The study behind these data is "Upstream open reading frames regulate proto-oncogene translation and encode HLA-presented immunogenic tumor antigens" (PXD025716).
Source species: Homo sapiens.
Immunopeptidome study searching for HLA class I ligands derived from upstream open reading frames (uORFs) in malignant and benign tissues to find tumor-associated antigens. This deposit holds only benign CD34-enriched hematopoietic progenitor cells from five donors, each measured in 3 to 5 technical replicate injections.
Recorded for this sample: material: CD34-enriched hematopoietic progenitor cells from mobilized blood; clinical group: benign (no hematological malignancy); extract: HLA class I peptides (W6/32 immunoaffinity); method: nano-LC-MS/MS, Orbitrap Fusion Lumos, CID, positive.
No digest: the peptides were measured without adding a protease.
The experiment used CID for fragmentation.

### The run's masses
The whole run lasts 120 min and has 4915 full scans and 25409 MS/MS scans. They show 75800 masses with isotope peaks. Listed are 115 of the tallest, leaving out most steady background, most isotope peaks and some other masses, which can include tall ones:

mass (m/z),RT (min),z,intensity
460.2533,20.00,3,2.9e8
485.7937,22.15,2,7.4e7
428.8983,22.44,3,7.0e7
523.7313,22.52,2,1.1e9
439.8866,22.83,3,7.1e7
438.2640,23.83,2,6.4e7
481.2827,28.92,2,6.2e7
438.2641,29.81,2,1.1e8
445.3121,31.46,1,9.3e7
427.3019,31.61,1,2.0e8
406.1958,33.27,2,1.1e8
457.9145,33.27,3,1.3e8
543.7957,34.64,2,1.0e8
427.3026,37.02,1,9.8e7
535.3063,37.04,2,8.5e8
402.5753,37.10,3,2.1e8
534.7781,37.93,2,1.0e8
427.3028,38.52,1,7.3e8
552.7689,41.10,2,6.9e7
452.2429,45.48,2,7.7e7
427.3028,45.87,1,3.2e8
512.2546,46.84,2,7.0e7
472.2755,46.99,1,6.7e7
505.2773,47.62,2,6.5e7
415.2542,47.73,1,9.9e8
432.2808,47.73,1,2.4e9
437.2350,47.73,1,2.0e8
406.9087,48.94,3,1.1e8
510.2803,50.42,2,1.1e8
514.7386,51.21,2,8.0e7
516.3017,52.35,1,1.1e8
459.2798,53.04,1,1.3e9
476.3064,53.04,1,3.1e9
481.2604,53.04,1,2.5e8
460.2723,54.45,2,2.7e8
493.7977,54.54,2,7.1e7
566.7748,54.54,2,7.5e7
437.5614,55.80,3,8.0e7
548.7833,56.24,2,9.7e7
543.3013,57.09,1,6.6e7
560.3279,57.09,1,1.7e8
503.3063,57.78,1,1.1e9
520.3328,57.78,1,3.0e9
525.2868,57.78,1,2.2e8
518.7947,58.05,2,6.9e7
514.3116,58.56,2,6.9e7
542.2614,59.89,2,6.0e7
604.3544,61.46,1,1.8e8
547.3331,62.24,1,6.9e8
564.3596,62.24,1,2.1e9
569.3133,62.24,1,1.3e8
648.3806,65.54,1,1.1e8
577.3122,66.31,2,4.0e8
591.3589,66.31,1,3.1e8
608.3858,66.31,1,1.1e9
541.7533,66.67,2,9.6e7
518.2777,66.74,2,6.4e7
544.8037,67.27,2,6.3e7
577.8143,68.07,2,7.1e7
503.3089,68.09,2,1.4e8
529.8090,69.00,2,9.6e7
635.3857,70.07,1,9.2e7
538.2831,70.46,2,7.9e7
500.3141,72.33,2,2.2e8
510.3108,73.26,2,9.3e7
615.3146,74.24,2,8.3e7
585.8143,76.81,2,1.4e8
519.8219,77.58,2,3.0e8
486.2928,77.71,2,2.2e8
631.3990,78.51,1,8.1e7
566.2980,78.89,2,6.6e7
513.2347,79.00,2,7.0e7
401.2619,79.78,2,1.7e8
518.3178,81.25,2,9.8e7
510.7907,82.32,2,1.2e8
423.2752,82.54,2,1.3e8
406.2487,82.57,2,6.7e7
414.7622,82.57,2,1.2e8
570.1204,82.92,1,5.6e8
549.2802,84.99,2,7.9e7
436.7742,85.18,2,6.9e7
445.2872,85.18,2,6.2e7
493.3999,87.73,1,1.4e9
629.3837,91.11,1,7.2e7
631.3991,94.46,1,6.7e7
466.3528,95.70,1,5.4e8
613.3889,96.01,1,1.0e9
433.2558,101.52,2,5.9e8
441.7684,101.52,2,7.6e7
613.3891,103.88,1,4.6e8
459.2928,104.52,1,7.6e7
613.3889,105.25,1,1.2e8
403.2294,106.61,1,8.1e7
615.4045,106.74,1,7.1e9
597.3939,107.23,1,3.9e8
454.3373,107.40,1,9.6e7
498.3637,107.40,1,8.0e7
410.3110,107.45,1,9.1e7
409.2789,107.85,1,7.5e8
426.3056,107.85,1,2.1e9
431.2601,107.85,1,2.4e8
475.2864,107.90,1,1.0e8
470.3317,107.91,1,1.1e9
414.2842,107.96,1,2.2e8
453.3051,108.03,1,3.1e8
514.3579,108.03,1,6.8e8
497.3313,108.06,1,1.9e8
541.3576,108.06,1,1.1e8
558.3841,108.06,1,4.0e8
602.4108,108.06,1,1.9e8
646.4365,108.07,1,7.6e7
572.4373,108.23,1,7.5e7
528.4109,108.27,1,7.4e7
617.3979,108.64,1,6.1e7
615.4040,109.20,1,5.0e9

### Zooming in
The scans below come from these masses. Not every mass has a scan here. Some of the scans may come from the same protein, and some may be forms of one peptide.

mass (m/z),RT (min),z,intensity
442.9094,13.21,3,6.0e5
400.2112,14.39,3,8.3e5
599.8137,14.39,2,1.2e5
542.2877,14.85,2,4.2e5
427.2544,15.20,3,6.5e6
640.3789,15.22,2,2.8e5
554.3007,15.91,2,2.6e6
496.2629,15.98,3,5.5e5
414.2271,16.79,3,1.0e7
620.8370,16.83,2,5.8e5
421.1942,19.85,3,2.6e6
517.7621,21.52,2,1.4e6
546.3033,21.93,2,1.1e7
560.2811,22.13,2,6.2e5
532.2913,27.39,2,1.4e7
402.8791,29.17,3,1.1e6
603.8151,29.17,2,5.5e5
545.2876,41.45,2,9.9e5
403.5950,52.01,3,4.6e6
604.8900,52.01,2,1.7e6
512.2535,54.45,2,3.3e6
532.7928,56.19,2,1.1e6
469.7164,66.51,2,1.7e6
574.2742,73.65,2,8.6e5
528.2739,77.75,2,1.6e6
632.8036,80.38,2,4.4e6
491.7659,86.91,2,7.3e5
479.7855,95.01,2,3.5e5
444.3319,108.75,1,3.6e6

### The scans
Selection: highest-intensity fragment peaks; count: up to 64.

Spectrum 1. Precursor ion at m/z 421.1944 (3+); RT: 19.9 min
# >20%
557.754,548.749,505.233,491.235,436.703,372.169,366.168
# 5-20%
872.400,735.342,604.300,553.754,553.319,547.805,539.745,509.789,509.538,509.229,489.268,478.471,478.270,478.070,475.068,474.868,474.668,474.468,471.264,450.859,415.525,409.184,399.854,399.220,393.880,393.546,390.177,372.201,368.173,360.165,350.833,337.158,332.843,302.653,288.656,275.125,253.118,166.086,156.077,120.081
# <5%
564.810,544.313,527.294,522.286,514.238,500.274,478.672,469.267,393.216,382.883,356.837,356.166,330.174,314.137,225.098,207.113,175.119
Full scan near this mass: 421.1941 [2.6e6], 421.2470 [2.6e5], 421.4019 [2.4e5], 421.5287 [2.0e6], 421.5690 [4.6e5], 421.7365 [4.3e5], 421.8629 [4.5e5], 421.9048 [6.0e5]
Peak identities: 166.086 is y1, 253.118 is y2, 390.177 is y3, 604.300 is b4, 302.653 is b4++, 735.342 is b5, 368.173 is b5++, 872.400 is b6, 436.703 is b6++, 505.233 is b7++, 548.749 is b8++, 372.169 is y3-H2O, 509.229 is y4-H2O, 553.754 is y8-H2O++, 539.745 is b8-H2O++, 120.081 is imm. F
Candidate: HRFYMHHSF (prob. 0.99)

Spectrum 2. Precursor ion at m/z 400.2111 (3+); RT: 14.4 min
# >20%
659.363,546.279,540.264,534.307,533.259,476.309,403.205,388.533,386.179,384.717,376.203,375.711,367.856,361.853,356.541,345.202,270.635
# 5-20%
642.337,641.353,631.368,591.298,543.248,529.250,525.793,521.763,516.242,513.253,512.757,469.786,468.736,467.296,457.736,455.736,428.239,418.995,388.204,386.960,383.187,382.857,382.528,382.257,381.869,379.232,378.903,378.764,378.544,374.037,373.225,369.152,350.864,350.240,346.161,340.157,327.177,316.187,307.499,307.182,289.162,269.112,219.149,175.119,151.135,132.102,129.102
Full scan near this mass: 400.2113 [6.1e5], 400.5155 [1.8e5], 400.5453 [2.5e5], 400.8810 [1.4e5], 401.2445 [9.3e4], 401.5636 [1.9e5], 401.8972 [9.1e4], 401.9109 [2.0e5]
Peak identities: 175.119 is y1, 289.162 is y2, 403.205 is y3, 540.264 is y4, 270.635 is y4++, 327.177 is y5++, 457.736 is y7++, 546.279 is b4, 659.363 is b5, 455.736 is b7++, 512.757 is b8++, 386.179 is y3-NH3, 529.250 is b4-NH3, 641.353 is b5-H2O, 642.337 is b5-NH3, 631.368 is a5
Candidate: QRFNIHNNR (prob. 0.99)

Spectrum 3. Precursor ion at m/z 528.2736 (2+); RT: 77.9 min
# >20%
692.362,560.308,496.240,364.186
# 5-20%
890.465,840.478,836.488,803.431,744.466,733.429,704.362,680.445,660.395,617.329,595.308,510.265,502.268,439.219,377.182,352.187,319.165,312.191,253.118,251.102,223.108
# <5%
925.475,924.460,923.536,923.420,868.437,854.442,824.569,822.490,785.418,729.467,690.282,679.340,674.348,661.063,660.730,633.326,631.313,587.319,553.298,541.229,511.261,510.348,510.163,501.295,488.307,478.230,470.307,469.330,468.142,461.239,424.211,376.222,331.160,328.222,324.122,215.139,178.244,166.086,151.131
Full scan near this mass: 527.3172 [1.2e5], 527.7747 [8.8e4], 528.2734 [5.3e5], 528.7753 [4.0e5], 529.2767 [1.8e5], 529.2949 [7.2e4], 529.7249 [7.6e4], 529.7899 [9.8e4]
Peak identities: 166.086 is y1, 253.118 is y2, 352.187 is y3, 439.219 is y4, 496.240 is y5, 595.308 is y6, 692.362 is y7, 251.102 is b2, 364.186 is b3, 461.239 is b4, 560.308 is b5, 617.329 is b6, 704.362 is b7, 803.431 is b8, 890.465 is b9, 478.230 is y5-H2O, 674.348 is y7-H2O, 785.418 is b8-H2O, 223.108 is a2, 331.160 is internal GSVS
Candidate: SYLPVGSVSF (prob. 0.99)

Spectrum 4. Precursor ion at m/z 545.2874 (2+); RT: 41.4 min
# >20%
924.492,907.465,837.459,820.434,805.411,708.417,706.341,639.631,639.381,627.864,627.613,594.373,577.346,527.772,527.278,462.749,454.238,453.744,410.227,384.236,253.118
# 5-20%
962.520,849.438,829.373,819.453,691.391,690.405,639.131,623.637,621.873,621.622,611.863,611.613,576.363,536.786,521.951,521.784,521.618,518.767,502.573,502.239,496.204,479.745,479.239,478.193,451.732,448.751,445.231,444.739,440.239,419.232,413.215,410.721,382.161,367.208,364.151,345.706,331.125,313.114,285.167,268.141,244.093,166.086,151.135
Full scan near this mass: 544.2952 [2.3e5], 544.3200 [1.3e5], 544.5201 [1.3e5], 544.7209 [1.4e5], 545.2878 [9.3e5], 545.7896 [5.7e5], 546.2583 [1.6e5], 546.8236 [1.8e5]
Peak identities: 166.086 is y1, 253.118 is y2, 382.161 is y3, 496.204 is y4, 706.341 is y6, 805.411 is y7, 285.167 is b2, 384.236 is b3, 594.373 is b5, 708.417 is b6, 837.459 is b7, 419.232 is b7++, 924.492 is b8, 462.749 is b8++, 364.151 is y3-H2O, 478.193 is y4-H2O, 268.141 is b2-NH3, 367.208 is b3-NH3, 576.363 is b5-H2O, 577.346 is b5-NH3, 690.405 is b6-H2O, 691.391 is b6-NH3, 345.706 is b6-H2O++, 819.453 is b7-H2O, 820.434 is b7-NH3, 410.227 is b7-H2O++, 410.721 is b7-NH3++, 907.465 is b8-NH3, 453.744 is b8-H2O++, 454.238 is b8-NH3++, 244.093 is internal NE, 313.114 is internal NES-H2O, 331.125 is internal NES
Candidate: QRVPINESF (prob. 0.99)

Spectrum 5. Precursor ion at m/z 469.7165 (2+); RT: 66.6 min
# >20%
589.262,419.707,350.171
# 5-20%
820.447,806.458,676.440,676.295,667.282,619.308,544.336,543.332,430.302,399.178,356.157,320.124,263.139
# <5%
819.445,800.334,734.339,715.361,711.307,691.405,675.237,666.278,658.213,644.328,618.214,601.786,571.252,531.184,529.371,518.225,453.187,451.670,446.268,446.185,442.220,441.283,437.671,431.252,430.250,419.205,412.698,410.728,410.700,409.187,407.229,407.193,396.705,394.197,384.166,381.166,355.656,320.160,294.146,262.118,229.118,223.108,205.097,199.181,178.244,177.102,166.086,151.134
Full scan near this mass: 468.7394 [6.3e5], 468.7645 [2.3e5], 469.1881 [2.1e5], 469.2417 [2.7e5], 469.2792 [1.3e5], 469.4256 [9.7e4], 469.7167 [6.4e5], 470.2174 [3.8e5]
Peak identities: 166.086 is y1, 263.139 is y2, 350.171 is y3, 619.308 is y6, 734.339 is y7, 205.097 is b2, 320.124 is b3, 518.225 is b5, 589.262 is b6, 676.295 is b7, 571.252 is b6-H2O, 177.102 is a2
Candidate: GFDPTASPF (prob. 0.99)
Another precursor seems to contribute: KMGLIFEV/2 at m/z 468.76, with 394.197 is y3, 430.250 is b4, 543.332 is b5, 819.445 is b7

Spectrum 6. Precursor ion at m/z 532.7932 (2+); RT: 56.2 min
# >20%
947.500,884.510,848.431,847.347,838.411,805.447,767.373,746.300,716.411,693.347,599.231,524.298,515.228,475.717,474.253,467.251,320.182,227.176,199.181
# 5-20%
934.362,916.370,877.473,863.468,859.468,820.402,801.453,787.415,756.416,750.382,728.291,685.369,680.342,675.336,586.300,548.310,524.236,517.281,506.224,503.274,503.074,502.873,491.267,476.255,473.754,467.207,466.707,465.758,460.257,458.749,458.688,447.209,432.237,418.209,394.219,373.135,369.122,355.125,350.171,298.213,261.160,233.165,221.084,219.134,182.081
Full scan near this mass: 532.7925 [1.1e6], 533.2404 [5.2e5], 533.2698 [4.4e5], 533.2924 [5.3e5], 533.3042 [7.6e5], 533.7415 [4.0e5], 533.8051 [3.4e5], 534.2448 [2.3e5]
Peak identities: 418.209 is y3, 517.281 is y4, 680.342 is y5, 767.373 is y6, 838.411 is y7, 476.255 is y8++, 227.176 is b2, 298.213 is b3, 548.310 is b5, 947.500 is b8, 474.253 is b8++, 820.402 is y7-H2O, 467.251 is y8-H2O++, 199.181 is a2, 350.171 is internal SYV
Candidate: LLASYVHYV (prob. 0.99)

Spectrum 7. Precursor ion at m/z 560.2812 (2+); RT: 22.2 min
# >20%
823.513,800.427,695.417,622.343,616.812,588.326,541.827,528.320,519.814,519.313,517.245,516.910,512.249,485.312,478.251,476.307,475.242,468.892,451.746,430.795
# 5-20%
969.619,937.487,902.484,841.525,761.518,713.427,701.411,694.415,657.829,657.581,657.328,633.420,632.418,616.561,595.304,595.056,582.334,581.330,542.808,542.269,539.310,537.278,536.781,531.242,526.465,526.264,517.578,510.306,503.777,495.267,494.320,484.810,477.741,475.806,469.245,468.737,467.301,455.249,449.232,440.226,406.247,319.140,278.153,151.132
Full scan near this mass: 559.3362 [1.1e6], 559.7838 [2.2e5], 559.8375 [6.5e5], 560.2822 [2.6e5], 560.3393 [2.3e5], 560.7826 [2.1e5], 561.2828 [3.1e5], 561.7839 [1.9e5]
Peak identities: 622.343 is b5, 449.232 is b8++, 477.741 is b9++, 440.226 is b8-H2O++, 468.737 is b9-H2O++
Candidate: HRQSISTSGF (prob. 0.90)

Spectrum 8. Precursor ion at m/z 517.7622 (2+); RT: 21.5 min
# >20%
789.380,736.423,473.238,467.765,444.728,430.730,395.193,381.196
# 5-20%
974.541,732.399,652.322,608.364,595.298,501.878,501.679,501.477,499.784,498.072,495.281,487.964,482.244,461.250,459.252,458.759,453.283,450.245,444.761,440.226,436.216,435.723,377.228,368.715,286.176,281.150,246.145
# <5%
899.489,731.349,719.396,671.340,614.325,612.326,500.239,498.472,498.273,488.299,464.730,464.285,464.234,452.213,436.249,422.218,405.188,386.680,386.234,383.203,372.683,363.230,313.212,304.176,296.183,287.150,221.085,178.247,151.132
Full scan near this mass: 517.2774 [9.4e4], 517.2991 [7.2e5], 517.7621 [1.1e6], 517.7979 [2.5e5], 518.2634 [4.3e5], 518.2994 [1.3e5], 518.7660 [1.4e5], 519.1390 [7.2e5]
Peak identities: 246.145 is y3, 383.203 is y4, 440.226 is y5, 731.349 is y7, 304.176 is b2, 595.298 is b4, 652.322 is b5, 789.380 is b6, 395.193 is b6++, 444.728 is b7++, 473.238 is b8++, 287.150 is b2-NH3, 386.680 is b6-NH3++, 435.723 is b7-H2O++, 436.216 is b7-NH3++, 464.234 is b8-H2O++, 464.730 is b8-NH3++, 422.218 is internal QGHV
Candidate: FRYQGHVGA (prob. 0.99)

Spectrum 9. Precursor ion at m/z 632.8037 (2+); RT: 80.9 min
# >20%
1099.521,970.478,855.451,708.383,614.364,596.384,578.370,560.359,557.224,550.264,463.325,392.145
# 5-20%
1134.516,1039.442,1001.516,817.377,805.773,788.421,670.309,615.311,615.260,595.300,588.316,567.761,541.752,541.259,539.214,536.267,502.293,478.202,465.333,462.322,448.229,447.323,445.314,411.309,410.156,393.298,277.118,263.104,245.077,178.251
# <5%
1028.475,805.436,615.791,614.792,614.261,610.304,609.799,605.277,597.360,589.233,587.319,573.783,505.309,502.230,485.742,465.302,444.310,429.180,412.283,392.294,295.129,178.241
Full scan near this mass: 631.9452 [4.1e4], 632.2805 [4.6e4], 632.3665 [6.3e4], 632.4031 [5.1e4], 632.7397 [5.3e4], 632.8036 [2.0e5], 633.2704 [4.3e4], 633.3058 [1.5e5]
Peak identities: 295.129 is y2, 410.156 is y3, 557.224 is y4, 670.309 is y5, 817.377 is y6, 1028.475 is y8, 448.229 is b4, 595.300 is b5, 708.383 is b6, 855.451 is b7, 970.478 is b8, 485.742 is b8++, 1099.521 is b9, 550.264 is b9++, 277.118 is y2-H2O, 392.145 is y3-H2O, 539.214 is y4-H2O, 541.259 is b9-H2O++, 541.752 is b9-NH3++, 245.077 is internal DE, 263.104 is internal FD
Candidate: HVPNFIFDEF (prob. 0.99)

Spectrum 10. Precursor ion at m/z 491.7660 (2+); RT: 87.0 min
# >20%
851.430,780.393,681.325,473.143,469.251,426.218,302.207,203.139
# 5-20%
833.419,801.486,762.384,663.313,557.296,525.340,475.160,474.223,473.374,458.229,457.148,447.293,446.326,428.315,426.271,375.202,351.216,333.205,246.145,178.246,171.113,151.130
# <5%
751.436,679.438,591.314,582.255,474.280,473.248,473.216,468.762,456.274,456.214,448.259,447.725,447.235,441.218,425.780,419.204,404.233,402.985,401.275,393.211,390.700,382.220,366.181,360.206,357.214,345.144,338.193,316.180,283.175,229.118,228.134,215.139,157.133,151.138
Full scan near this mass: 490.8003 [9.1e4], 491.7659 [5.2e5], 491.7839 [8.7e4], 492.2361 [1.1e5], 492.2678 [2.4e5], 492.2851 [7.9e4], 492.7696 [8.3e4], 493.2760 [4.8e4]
Peak identities: 203.139 is y2, 302.207 is y3, 401.275 is y4, 366.181 is b3, 582.255 is b5, 681.325 is b6, 780.393 is b7, 851.430 is b8, 663.313 is b6-H2O, 762.384 is b7-H2O, 833.419 is b8-H2O, 171.113 is internal VA, 357.214 is internal SVVA
Candidate: FAFESVVAI (prob. 0.99)

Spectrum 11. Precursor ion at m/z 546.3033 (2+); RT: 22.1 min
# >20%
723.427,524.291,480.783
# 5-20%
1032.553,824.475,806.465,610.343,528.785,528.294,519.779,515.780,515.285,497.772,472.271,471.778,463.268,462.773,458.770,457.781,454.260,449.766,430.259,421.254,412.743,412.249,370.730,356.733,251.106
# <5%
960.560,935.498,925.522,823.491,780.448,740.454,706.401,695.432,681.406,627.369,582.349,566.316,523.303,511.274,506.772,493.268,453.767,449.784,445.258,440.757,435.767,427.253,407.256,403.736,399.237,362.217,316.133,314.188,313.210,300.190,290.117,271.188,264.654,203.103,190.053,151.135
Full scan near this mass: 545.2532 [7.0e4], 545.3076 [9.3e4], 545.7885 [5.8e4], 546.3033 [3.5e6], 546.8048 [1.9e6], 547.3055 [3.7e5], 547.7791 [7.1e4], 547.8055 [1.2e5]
Peak identities: 251.106 is y2, 935.498 is y8, 313.210 is b2, 427.253 is b3, 264.654 is b4++, 627.369 is b5, 314.188 is b5++, 740.454 is b6, 370.730 is b6++, 421.254 is b7++, 471.778 is b8++, 511.274 is b4-NH3, 610.343 is b5-NH3, 723.427 is b6-NH3, 362.217 is b6-NH3++, 823.491 is b7-H2O, 824.475 is b7-NH3, 412.249 is b7-H2O++, 412.743 is b7-NH3++, 925.522 is b8-NH3, 462.773 is b8-H2O++, 463.268 is b8-NH3++
Candidate: RRNTVLTTM (prob. 0.99)

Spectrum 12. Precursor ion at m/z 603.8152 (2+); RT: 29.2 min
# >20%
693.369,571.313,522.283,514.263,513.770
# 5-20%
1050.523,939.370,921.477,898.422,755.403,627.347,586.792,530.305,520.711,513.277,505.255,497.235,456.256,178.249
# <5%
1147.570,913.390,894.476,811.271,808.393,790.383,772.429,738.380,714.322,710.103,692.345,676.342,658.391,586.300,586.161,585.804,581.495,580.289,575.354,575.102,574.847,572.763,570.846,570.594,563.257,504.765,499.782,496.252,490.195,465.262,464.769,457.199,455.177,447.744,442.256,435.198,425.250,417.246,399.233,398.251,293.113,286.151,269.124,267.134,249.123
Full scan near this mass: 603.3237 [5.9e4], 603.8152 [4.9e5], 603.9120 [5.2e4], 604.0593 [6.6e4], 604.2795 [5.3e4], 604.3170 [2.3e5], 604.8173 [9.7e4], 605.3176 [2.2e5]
Peak identities: 580.289 is y4, 693.369 is y5, 808.393 is y6, 921.477 is y7, 1050.523 is y8, 286.151 is b2, 399.233 is b3, 514.263 is b4, 627.347 is b5, 755.403 is b6, 456.256 is b7++, 513.277 is b8++, 435.198 is y3-NH3, 563.257 is y4-NH3, 676.342 is y5-NH3, 790.383 is y6-H2O, 269.124 is b2-NH3, 496.252 is b4-H2O, 497.235 is b4-NH3, 249.123 is b4-NH3++, 738.380 is b6-NH3, 894.476 is b7-NH3, 447.744 is b7-NH3++, 504.765 is b8-NH3++, 398.251 is internal LQR
Candidate: RELDLQRNY (prob. 0.99)

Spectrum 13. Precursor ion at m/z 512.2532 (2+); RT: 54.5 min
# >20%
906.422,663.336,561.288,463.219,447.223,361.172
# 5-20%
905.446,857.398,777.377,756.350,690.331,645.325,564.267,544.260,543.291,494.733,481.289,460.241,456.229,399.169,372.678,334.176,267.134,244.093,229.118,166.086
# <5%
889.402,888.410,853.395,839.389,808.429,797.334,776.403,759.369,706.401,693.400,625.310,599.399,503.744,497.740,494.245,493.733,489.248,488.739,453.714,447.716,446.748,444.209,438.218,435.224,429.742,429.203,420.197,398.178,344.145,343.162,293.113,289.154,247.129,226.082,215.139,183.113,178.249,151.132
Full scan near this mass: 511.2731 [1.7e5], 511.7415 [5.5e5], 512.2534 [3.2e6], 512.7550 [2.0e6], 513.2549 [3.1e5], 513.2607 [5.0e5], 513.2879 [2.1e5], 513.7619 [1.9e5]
Peak identities: 247.129 is y2, 361.172 is y3, 460.241 is y4, 561.288 is y5, 690.331 is y6, 853.395 is y7, 334.176 is b3, 463.219 is b4, 564.267 is b5, 663.336 is b6, 777.377 is b7, 906.422 is b8, 229.118 is y2-H2O, 343.162 is y3-H2O, 344.145 is y3-NH3, 544.260 is y5-NH3, 645.325 is b6-H2O, 759.369 is b7-H2O, 888.410 is b8-H2O, 889.402 is b8-NH3, 435.224 is a4, 503.744 is precursor-NH3++, 226.082 is internal NE-H2O, 244.093 is internal NE, 293.113 is internal YE, 444.209 is internal ETVN
Candidate: GLYETVNEV (prob. 0.99)

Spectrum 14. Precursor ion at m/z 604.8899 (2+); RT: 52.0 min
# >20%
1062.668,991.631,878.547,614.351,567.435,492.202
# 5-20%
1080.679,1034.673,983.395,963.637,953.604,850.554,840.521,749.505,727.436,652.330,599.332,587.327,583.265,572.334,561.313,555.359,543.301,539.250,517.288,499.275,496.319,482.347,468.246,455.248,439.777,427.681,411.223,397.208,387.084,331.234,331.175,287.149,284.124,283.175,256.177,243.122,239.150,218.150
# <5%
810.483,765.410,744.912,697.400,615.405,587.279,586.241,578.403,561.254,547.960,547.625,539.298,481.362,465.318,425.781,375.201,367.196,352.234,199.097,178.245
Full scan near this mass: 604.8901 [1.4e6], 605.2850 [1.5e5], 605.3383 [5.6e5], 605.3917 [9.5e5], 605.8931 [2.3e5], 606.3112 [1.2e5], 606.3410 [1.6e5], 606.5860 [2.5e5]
Peak identities: 218.150 is y2, 331.234 is y3, 614.351 is y6, 727.436 is y7, 840.521 is y8, 953.604 is y9, 555.359 is y10++, 256.177 is b2, 482.347 is b4, 749.505 is b7, 878.547 is b8, 439.777 is b8++, 991.631 is b9, 496.319 is b9++, 1062.668 is b10, 239.150 is b2-NH3, 352.234 is b3-NH3, 465.318 is b4-NH3, 578.403 is b5-NH3, 850.554 is a8, 963.637 is a9, 1034.673 is a10, 284.124 is internal PGE, 397.208 is internal LPGE, 468.246 is internal PGELA
Candidate: VRLLLPGELAK (prob. 0.99)

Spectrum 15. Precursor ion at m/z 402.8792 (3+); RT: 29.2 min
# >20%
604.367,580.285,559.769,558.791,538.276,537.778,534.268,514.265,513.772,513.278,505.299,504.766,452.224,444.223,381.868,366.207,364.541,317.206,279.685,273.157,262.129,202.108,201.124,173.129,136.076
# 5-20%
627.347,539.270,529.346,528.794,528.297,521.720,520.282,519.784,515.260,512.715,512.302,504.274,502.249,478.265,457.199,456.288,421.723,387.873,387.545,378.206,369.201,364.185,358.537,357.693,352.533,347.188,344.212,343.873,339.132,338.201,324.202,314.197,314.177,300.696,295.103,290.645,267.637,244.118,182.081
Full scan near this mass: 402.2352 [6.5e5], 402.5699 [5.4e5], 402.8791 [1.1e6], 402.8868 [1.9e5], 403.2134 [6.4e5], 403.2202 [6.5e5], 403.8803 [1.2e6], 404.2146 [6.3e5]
The same neutral mass as scan 12, in a different charge state and at about the same time. Recurring here: that scan's b4, b5, b8++ and y4.
Peak identities: 182.081 is y1, 452.224 is y3, 580.285 is y4, 290.645 is y4++, 347.188 is y5++, 514.265 is b4, 627.347 is b5, 314.177 is b5++, 378.206 is b6++, 513.278 is b8++, 369.201 is b6-H2O++, 504.274 is b8-H2O++, 504.766 is b8-NH3++, 136.076 is imm. Y
Candidate: RELDLQRNY (prob. 0.99)

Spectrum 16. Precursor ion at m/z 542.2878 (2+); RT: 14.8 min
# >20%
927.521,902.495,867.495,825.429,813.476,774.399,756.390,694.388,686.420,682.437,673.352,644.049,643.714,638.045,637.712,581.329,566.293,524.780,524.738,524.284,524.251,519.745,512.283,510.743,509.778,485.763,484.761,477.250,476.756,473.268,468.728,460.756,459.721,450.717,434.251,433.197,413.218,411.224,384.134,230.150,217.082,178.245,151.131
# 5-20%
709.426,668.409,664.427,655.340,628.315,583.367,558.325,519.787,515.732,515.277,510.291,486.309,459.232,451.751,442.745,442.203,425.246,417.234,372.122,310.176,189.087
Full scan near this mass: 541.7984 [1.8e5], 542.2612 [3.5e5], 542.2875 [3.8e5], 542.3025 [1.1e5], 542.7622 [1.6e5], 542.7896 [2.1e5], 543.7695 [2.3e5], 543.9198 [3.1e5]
Peak identities: 310.176 is y2, 411.224 is y3, 510.291 is y4, 581.329 is y5, 709.426 is y6, 867.495 is y8, 434.251 is y8++, 217.082 is b2, 673.352 is b7, 774.399 is b8, 902.495 is b9, 451.751 is b9++, 425.246 is y8-H2O++, 655.340 is b7-H2O, 756.390 is b8-H2O, 442.745 is b9-H2O++, 189.087 is a2
Candidate: SEGTKAVTKY (prob. 0.99)

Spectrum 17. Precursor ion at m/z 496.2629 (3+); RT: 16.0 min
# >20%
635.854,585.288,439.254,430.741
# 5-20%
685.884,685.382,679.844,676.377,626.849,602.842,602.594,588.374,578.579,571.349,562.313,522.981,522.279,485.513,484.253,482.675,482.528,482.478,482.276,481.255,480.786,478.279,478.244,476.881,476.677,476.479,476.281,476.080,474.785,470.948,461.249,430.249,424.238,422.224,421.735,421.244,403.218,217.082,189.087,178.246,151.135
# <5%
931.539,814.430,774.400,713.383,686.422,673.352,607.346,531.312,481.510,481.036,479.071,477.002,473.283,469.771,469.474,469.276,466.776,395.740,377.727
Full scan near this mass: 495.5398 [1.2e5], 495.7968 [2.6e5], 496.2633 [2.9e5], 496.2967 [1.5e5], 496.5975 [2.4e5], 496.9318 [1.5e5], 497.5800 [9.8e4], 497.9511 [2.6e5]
Against scan 16, this peptide measures about 403.21 Da heavier. Recurring here: scan 16's b2, b7 and b8. Moved by the same mass, divided by the ion's charge: that scan's y2 to 713.383 (y6 here), y3 to 814.430 (y7 here), y8++ to 635.854 (y12++ here).
Peak identities: 422.224 is y4, 585.288 is y5, 713.383 is y6, 814.430 is y7, 607.346 is y11++, 635.854 is y12++, 424.238 is y12+++, 217.082 is b2, 673.352 is b7, 774.400 is b8, 484.253 is y9-NH3++, 626.849 is y12-H2O++, 189.087 is a2
Candidate: SEGTKAVTKYTSSK (prob. 0.90)

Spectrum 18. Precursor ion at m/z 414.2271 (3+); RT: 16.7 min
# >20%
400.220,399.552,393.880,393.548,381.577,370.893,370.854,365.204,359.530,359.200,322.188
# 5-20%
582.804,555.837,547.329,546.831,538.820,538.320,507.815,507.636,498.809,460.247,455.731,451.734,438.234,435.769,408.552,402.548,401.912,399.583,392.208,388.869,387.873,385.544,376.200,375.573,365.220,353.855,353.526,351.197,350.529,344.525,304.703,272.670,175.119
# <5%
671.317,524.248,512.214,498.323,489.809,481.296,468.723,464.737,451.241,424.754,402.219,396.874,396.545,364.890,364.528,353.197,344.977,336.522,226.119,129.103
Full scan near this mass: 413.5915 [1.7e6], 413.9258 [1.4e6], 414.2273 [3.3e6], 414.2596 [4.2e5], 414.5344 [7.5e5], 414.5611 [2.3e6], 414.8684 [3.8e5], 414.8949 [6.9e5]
Peak identities: 322.188 is y2, 524.248 is y4, 671.317 is y5, 464.737 is y7++, 460.247 is b7++, 455.731 is y7-H2O++, 451.241 is b7-H2O++, 451.734 is b7-NH3++, 408.552 is precursor-NH3+++
Candidate: RRTRFSDRF (prob. 0.90)

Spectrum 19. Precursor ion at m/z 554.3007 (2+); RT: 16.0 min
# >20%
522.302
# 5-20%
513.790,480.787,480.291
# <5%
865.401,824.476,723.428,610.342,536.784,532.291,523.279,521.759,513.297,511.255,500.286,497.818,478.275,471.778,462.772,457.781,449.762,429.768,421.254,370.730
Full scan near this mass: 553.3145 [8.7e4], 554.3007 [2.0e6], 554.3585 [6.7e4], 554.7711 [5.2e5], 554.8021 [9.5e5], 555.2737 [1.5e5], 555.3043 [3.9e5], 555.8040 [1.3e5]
Relative to scan 11, this peptide measures about 15.99 Da heavier. The peaks in common include scan 11's b6++, b7++ and b8++.
Peak identities: 370.730 is b6++, 421.254 is b7++, 471.778 is b8++, 610.342 is b5-NH3, 723.428 is b6-NH3, 824.476 is b7-NH3, 462.772 is b8-H2O++, 522.302 is precursor-CH4SO++
Candidate: RRNTVLTTM[Oxidation] (prob. 0.90)

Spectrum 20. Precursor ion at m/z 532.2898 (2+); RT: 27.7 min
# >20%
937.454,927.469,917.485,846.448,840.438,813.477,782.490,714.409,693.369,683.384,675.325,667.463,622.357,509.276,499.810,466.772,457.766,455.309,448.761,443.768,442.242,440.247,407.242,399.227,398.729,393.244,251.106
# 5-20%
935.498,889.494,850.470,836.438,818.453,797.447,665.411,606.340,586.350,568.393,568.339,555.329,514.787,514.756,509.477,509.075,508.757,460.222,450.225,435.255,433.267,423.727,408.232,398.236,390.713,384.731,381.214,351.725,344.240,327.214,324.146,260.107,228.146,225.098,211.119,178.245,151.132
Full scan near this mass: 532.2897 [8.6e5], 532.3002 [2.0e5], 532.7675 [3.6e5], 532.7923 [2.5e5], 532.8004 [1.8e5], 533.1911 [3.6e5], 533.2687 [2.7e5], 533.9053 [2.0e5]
Peak identities: 251.106 is y2, 836.438 is y7, 228.146 is b2, 327.214 is b3, 455.309 is b4, 586.350 is b5, 714.409 is b6, 813.477 is b7, 407.242 is b7++, 457.766 is b8++, 460.222 is y4-H2O, 211.119 is b2-NH3, 568.339 is b5-H2O, 398.236 is b7-H2O++, 398.729 is b7-NH3++, 448.761 is b8-H2O++
Candidate: ARVKMQVTM (prob. 0.99)

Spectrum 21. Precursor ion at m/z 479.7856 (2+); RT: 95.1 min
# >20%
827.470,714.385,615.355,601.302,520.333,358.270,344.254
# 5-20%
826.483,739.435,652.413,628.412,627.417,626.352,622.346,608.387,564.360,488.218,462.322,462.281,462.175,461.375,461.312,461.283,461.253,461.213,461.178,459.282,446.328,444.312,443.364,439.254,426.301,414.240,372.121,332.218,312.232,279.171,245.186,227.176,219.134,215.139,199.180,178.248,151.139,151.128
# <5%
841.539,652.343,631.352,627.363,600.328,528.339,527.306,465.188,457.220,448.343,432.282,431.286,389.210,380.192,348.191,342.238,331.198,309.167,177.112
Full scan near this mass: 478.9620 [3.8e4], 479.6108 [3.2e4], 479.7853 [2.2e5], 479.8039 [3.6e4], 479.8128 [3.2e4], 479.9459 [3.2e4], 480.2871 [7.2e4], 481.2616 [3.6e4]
Peak identities: 245.186 is y2, 358.270 is y3, 488.218 is b5, 601.302 is b6, 714.385 is b7, 827.470 is b8, 227.176 is y2-H2O
Candidate: VMDAALLLI (prob. 0.99)

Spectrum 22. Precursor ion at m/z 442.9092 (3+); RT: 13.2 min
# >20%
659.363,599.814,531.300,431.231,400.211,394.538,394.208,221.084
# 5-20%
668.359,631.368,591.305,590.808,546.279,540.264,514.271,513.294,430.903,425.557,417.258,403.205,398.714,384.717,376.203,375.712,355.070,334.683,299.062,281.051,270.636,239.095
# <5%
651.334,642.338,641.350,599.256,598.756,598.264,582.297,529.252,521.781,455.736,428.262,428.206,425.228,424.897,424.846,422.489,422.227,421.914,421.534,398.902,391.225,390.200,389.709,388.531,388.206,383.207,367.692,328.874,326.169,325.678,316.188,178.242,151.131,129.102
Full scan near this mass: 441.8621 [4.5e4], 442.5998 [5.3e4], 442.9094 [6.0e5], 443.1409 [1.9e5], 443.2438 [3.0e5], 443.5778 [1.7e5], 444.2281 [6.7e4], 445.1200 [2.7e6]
Relative to scan 2, this peptide measures about 128.09 Da heavier. The peaks in common include scan 2's b4, b5 and b7++. Moved by the same mass, divided by the ion's charge: that scan's y2 to 417.258 (y3 here), y3 to 531.300 (y4 here), y4 to 668.359 (y5 here), y4++ to 334.683 (y5++ here), y5++ to 391.225 (y6++ here).
Peak identities: 417.258 is y3, 531.300 is y4, 668.359 is y5, 334.683 is y5++, 391.225 is y6++, 521.781 is y8++, 546.279 is b4, 659.363 is b5, 398.714 is b6++, 455.736 is b7++, 590.808 is b9++, 129.102 is y1-H2O, 514.271 is y4-NH3, 651.334 is y5-NH3, 326.169 is y5-NH3++, 529.252 is b4-NH3, 641.350 is b5-H2O, 642.338 is b5-NH3, 389.709 is b6-H2O++, 390.200 is b6-NH3++, 582.297 is b9-NH3++, 631.368 is a5, 591.305 is b9++ 13C
Candidate: QRFNIHNNRK (prob. 0.99)

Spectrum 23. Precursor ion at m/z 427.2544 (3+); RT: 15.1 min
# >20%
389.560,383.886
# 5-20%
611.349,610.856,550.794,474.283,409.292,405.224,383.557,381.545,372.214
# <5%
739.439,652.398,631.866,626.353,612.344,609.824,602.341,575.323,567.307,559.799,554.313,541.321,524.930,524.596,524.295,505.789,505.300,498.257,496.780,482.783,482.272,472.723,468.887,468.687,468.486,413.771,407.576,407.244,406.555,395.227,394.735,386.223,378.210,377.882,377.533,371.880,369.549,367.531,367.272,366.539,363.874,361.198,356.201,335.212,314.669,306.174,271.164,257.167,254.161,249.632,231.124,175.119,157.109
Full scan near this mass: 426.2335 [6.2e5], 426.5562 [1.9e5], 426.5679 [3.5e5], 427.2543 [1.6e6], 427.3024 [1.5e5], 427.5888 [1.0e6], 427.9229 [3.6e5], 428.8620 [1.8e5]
Peak identities: 474.283 is y3, 306.174 is y4++, 739.439 is y5, 157.109 is b2++, 541.321 is b4, 271.164 is b4++, 335.212 is b5++, 496.780 is b7++, 524.295 is b4-NH3, 394.735 is b6-H2O++, 395.227 is b6-NH3++
Candidate: RRVEKHWRL (prob. 0.90)

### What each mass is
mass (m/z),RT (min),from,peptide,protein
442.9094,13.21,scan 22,QRFNIHNNRK,ZFR
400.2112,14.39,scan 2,QRFNIHNNR,ZFR
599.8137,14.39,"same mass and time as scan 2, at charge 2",QRFNIHNNR,ZFR
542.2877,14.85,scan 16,SEGTKAVTKY,H2BC4 (or a close relative)
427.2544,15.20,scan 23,RRVEKHWRL,EIF2S3 (or a close relative)
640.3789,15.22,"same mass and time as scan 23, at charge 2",RRVEKHWRL,EIF2S3 (or a close relative)
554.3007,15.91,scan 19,RRNTVLTTM[Oxidation],DOCK8
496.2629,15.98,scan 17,SEGTKAVTKYTSSK,H2BC4 (or a close relative)
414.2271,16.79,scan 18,RRTRFSDRF,DOCK8
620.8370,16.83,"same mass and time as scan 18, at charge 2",RRTRFSDRF,DOCK8
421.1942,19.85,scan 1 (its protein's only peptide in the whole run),HRFYMHHSF,CCNT2 (rests on one peptide)
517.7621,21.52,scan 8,FRYQGHVGA,PSMB10
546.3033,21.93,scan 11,RRNTVLTTM,DOCK8
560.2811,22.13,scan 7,HRQSISTSGF,DOCK8
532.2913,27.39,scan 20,ARVKMQVTM,DOCK8 (or a close relative)
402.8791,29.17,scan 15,RELDLQRNY,NRROS
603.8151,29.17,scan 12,RELDLQRNY,NRROS
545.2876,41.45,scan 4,QRVPINESF,WASHC5
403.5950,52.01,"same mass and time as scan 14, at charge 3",VRLLLPGELAK,H2BC4 (or a close relative)
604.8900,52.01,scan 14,VRLLLPGELAK,H2BC4 (or a close relative)
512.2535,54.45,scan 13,GLYETVNEV,DOCK8
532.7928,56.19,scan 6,LLASYVHYV,DOCK8
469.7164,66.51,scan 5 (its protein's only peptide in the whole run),GFDPTASPF,ZC3H4 (rests on one peptide)
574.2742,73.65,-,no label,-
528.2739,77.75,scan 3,SYLPVGSVSF,DOCK8
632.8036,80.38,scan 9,HVPNFIFDEF,WASHC5
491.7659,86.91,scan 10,FAFESVVAI,DOCK8
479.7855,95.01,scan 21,VMDAALLLI,EIF2S3 (or a close relative)
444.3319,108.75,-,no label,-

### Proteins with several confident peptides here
- Scans 2 and 22: 2 peptides of Zinc finger RNA-binding protein (ZFR, Q96KR1). These scans cover residues 1040-1049 of its 1074 residues.
- Scans 3, 6, 7, 10, 11, 13, 18, 19 and 20: 8 peptides of Dedicator of cytokinesis protein 8 (DOCK8, Q8NF50). These scans cover residues 38-47, 819-827, 847-855, 1008-1016, 1545-1553, 1683-1692, 1743-1751 and 1914-1922 of its 2099 residues. 1 of the peptides could also come from a close relative.
- Scans 4 and 9: 2 peptides of WASH complex subunit 5 (WASHC5, Q12768). These scans cover residues 213-221 and 1146-1155 of its 1159 residues.
- Scans 14, 16 and 17: 3 peptides of Histone H2B type 1-C/E/F/G/I (H2BC4, P62807). These scans cover residues 99-109 and 113-126 of its 126 residues. Each could also come from a close relative.
- Scans 21 and 23: 2 peptides of Eukaryotic translation initiation factor 2 subunit 3 (EIF2S3, P41091). These scans cover residues 151-159 and 445-453 of its 472 residues. Each could also come from a close relative.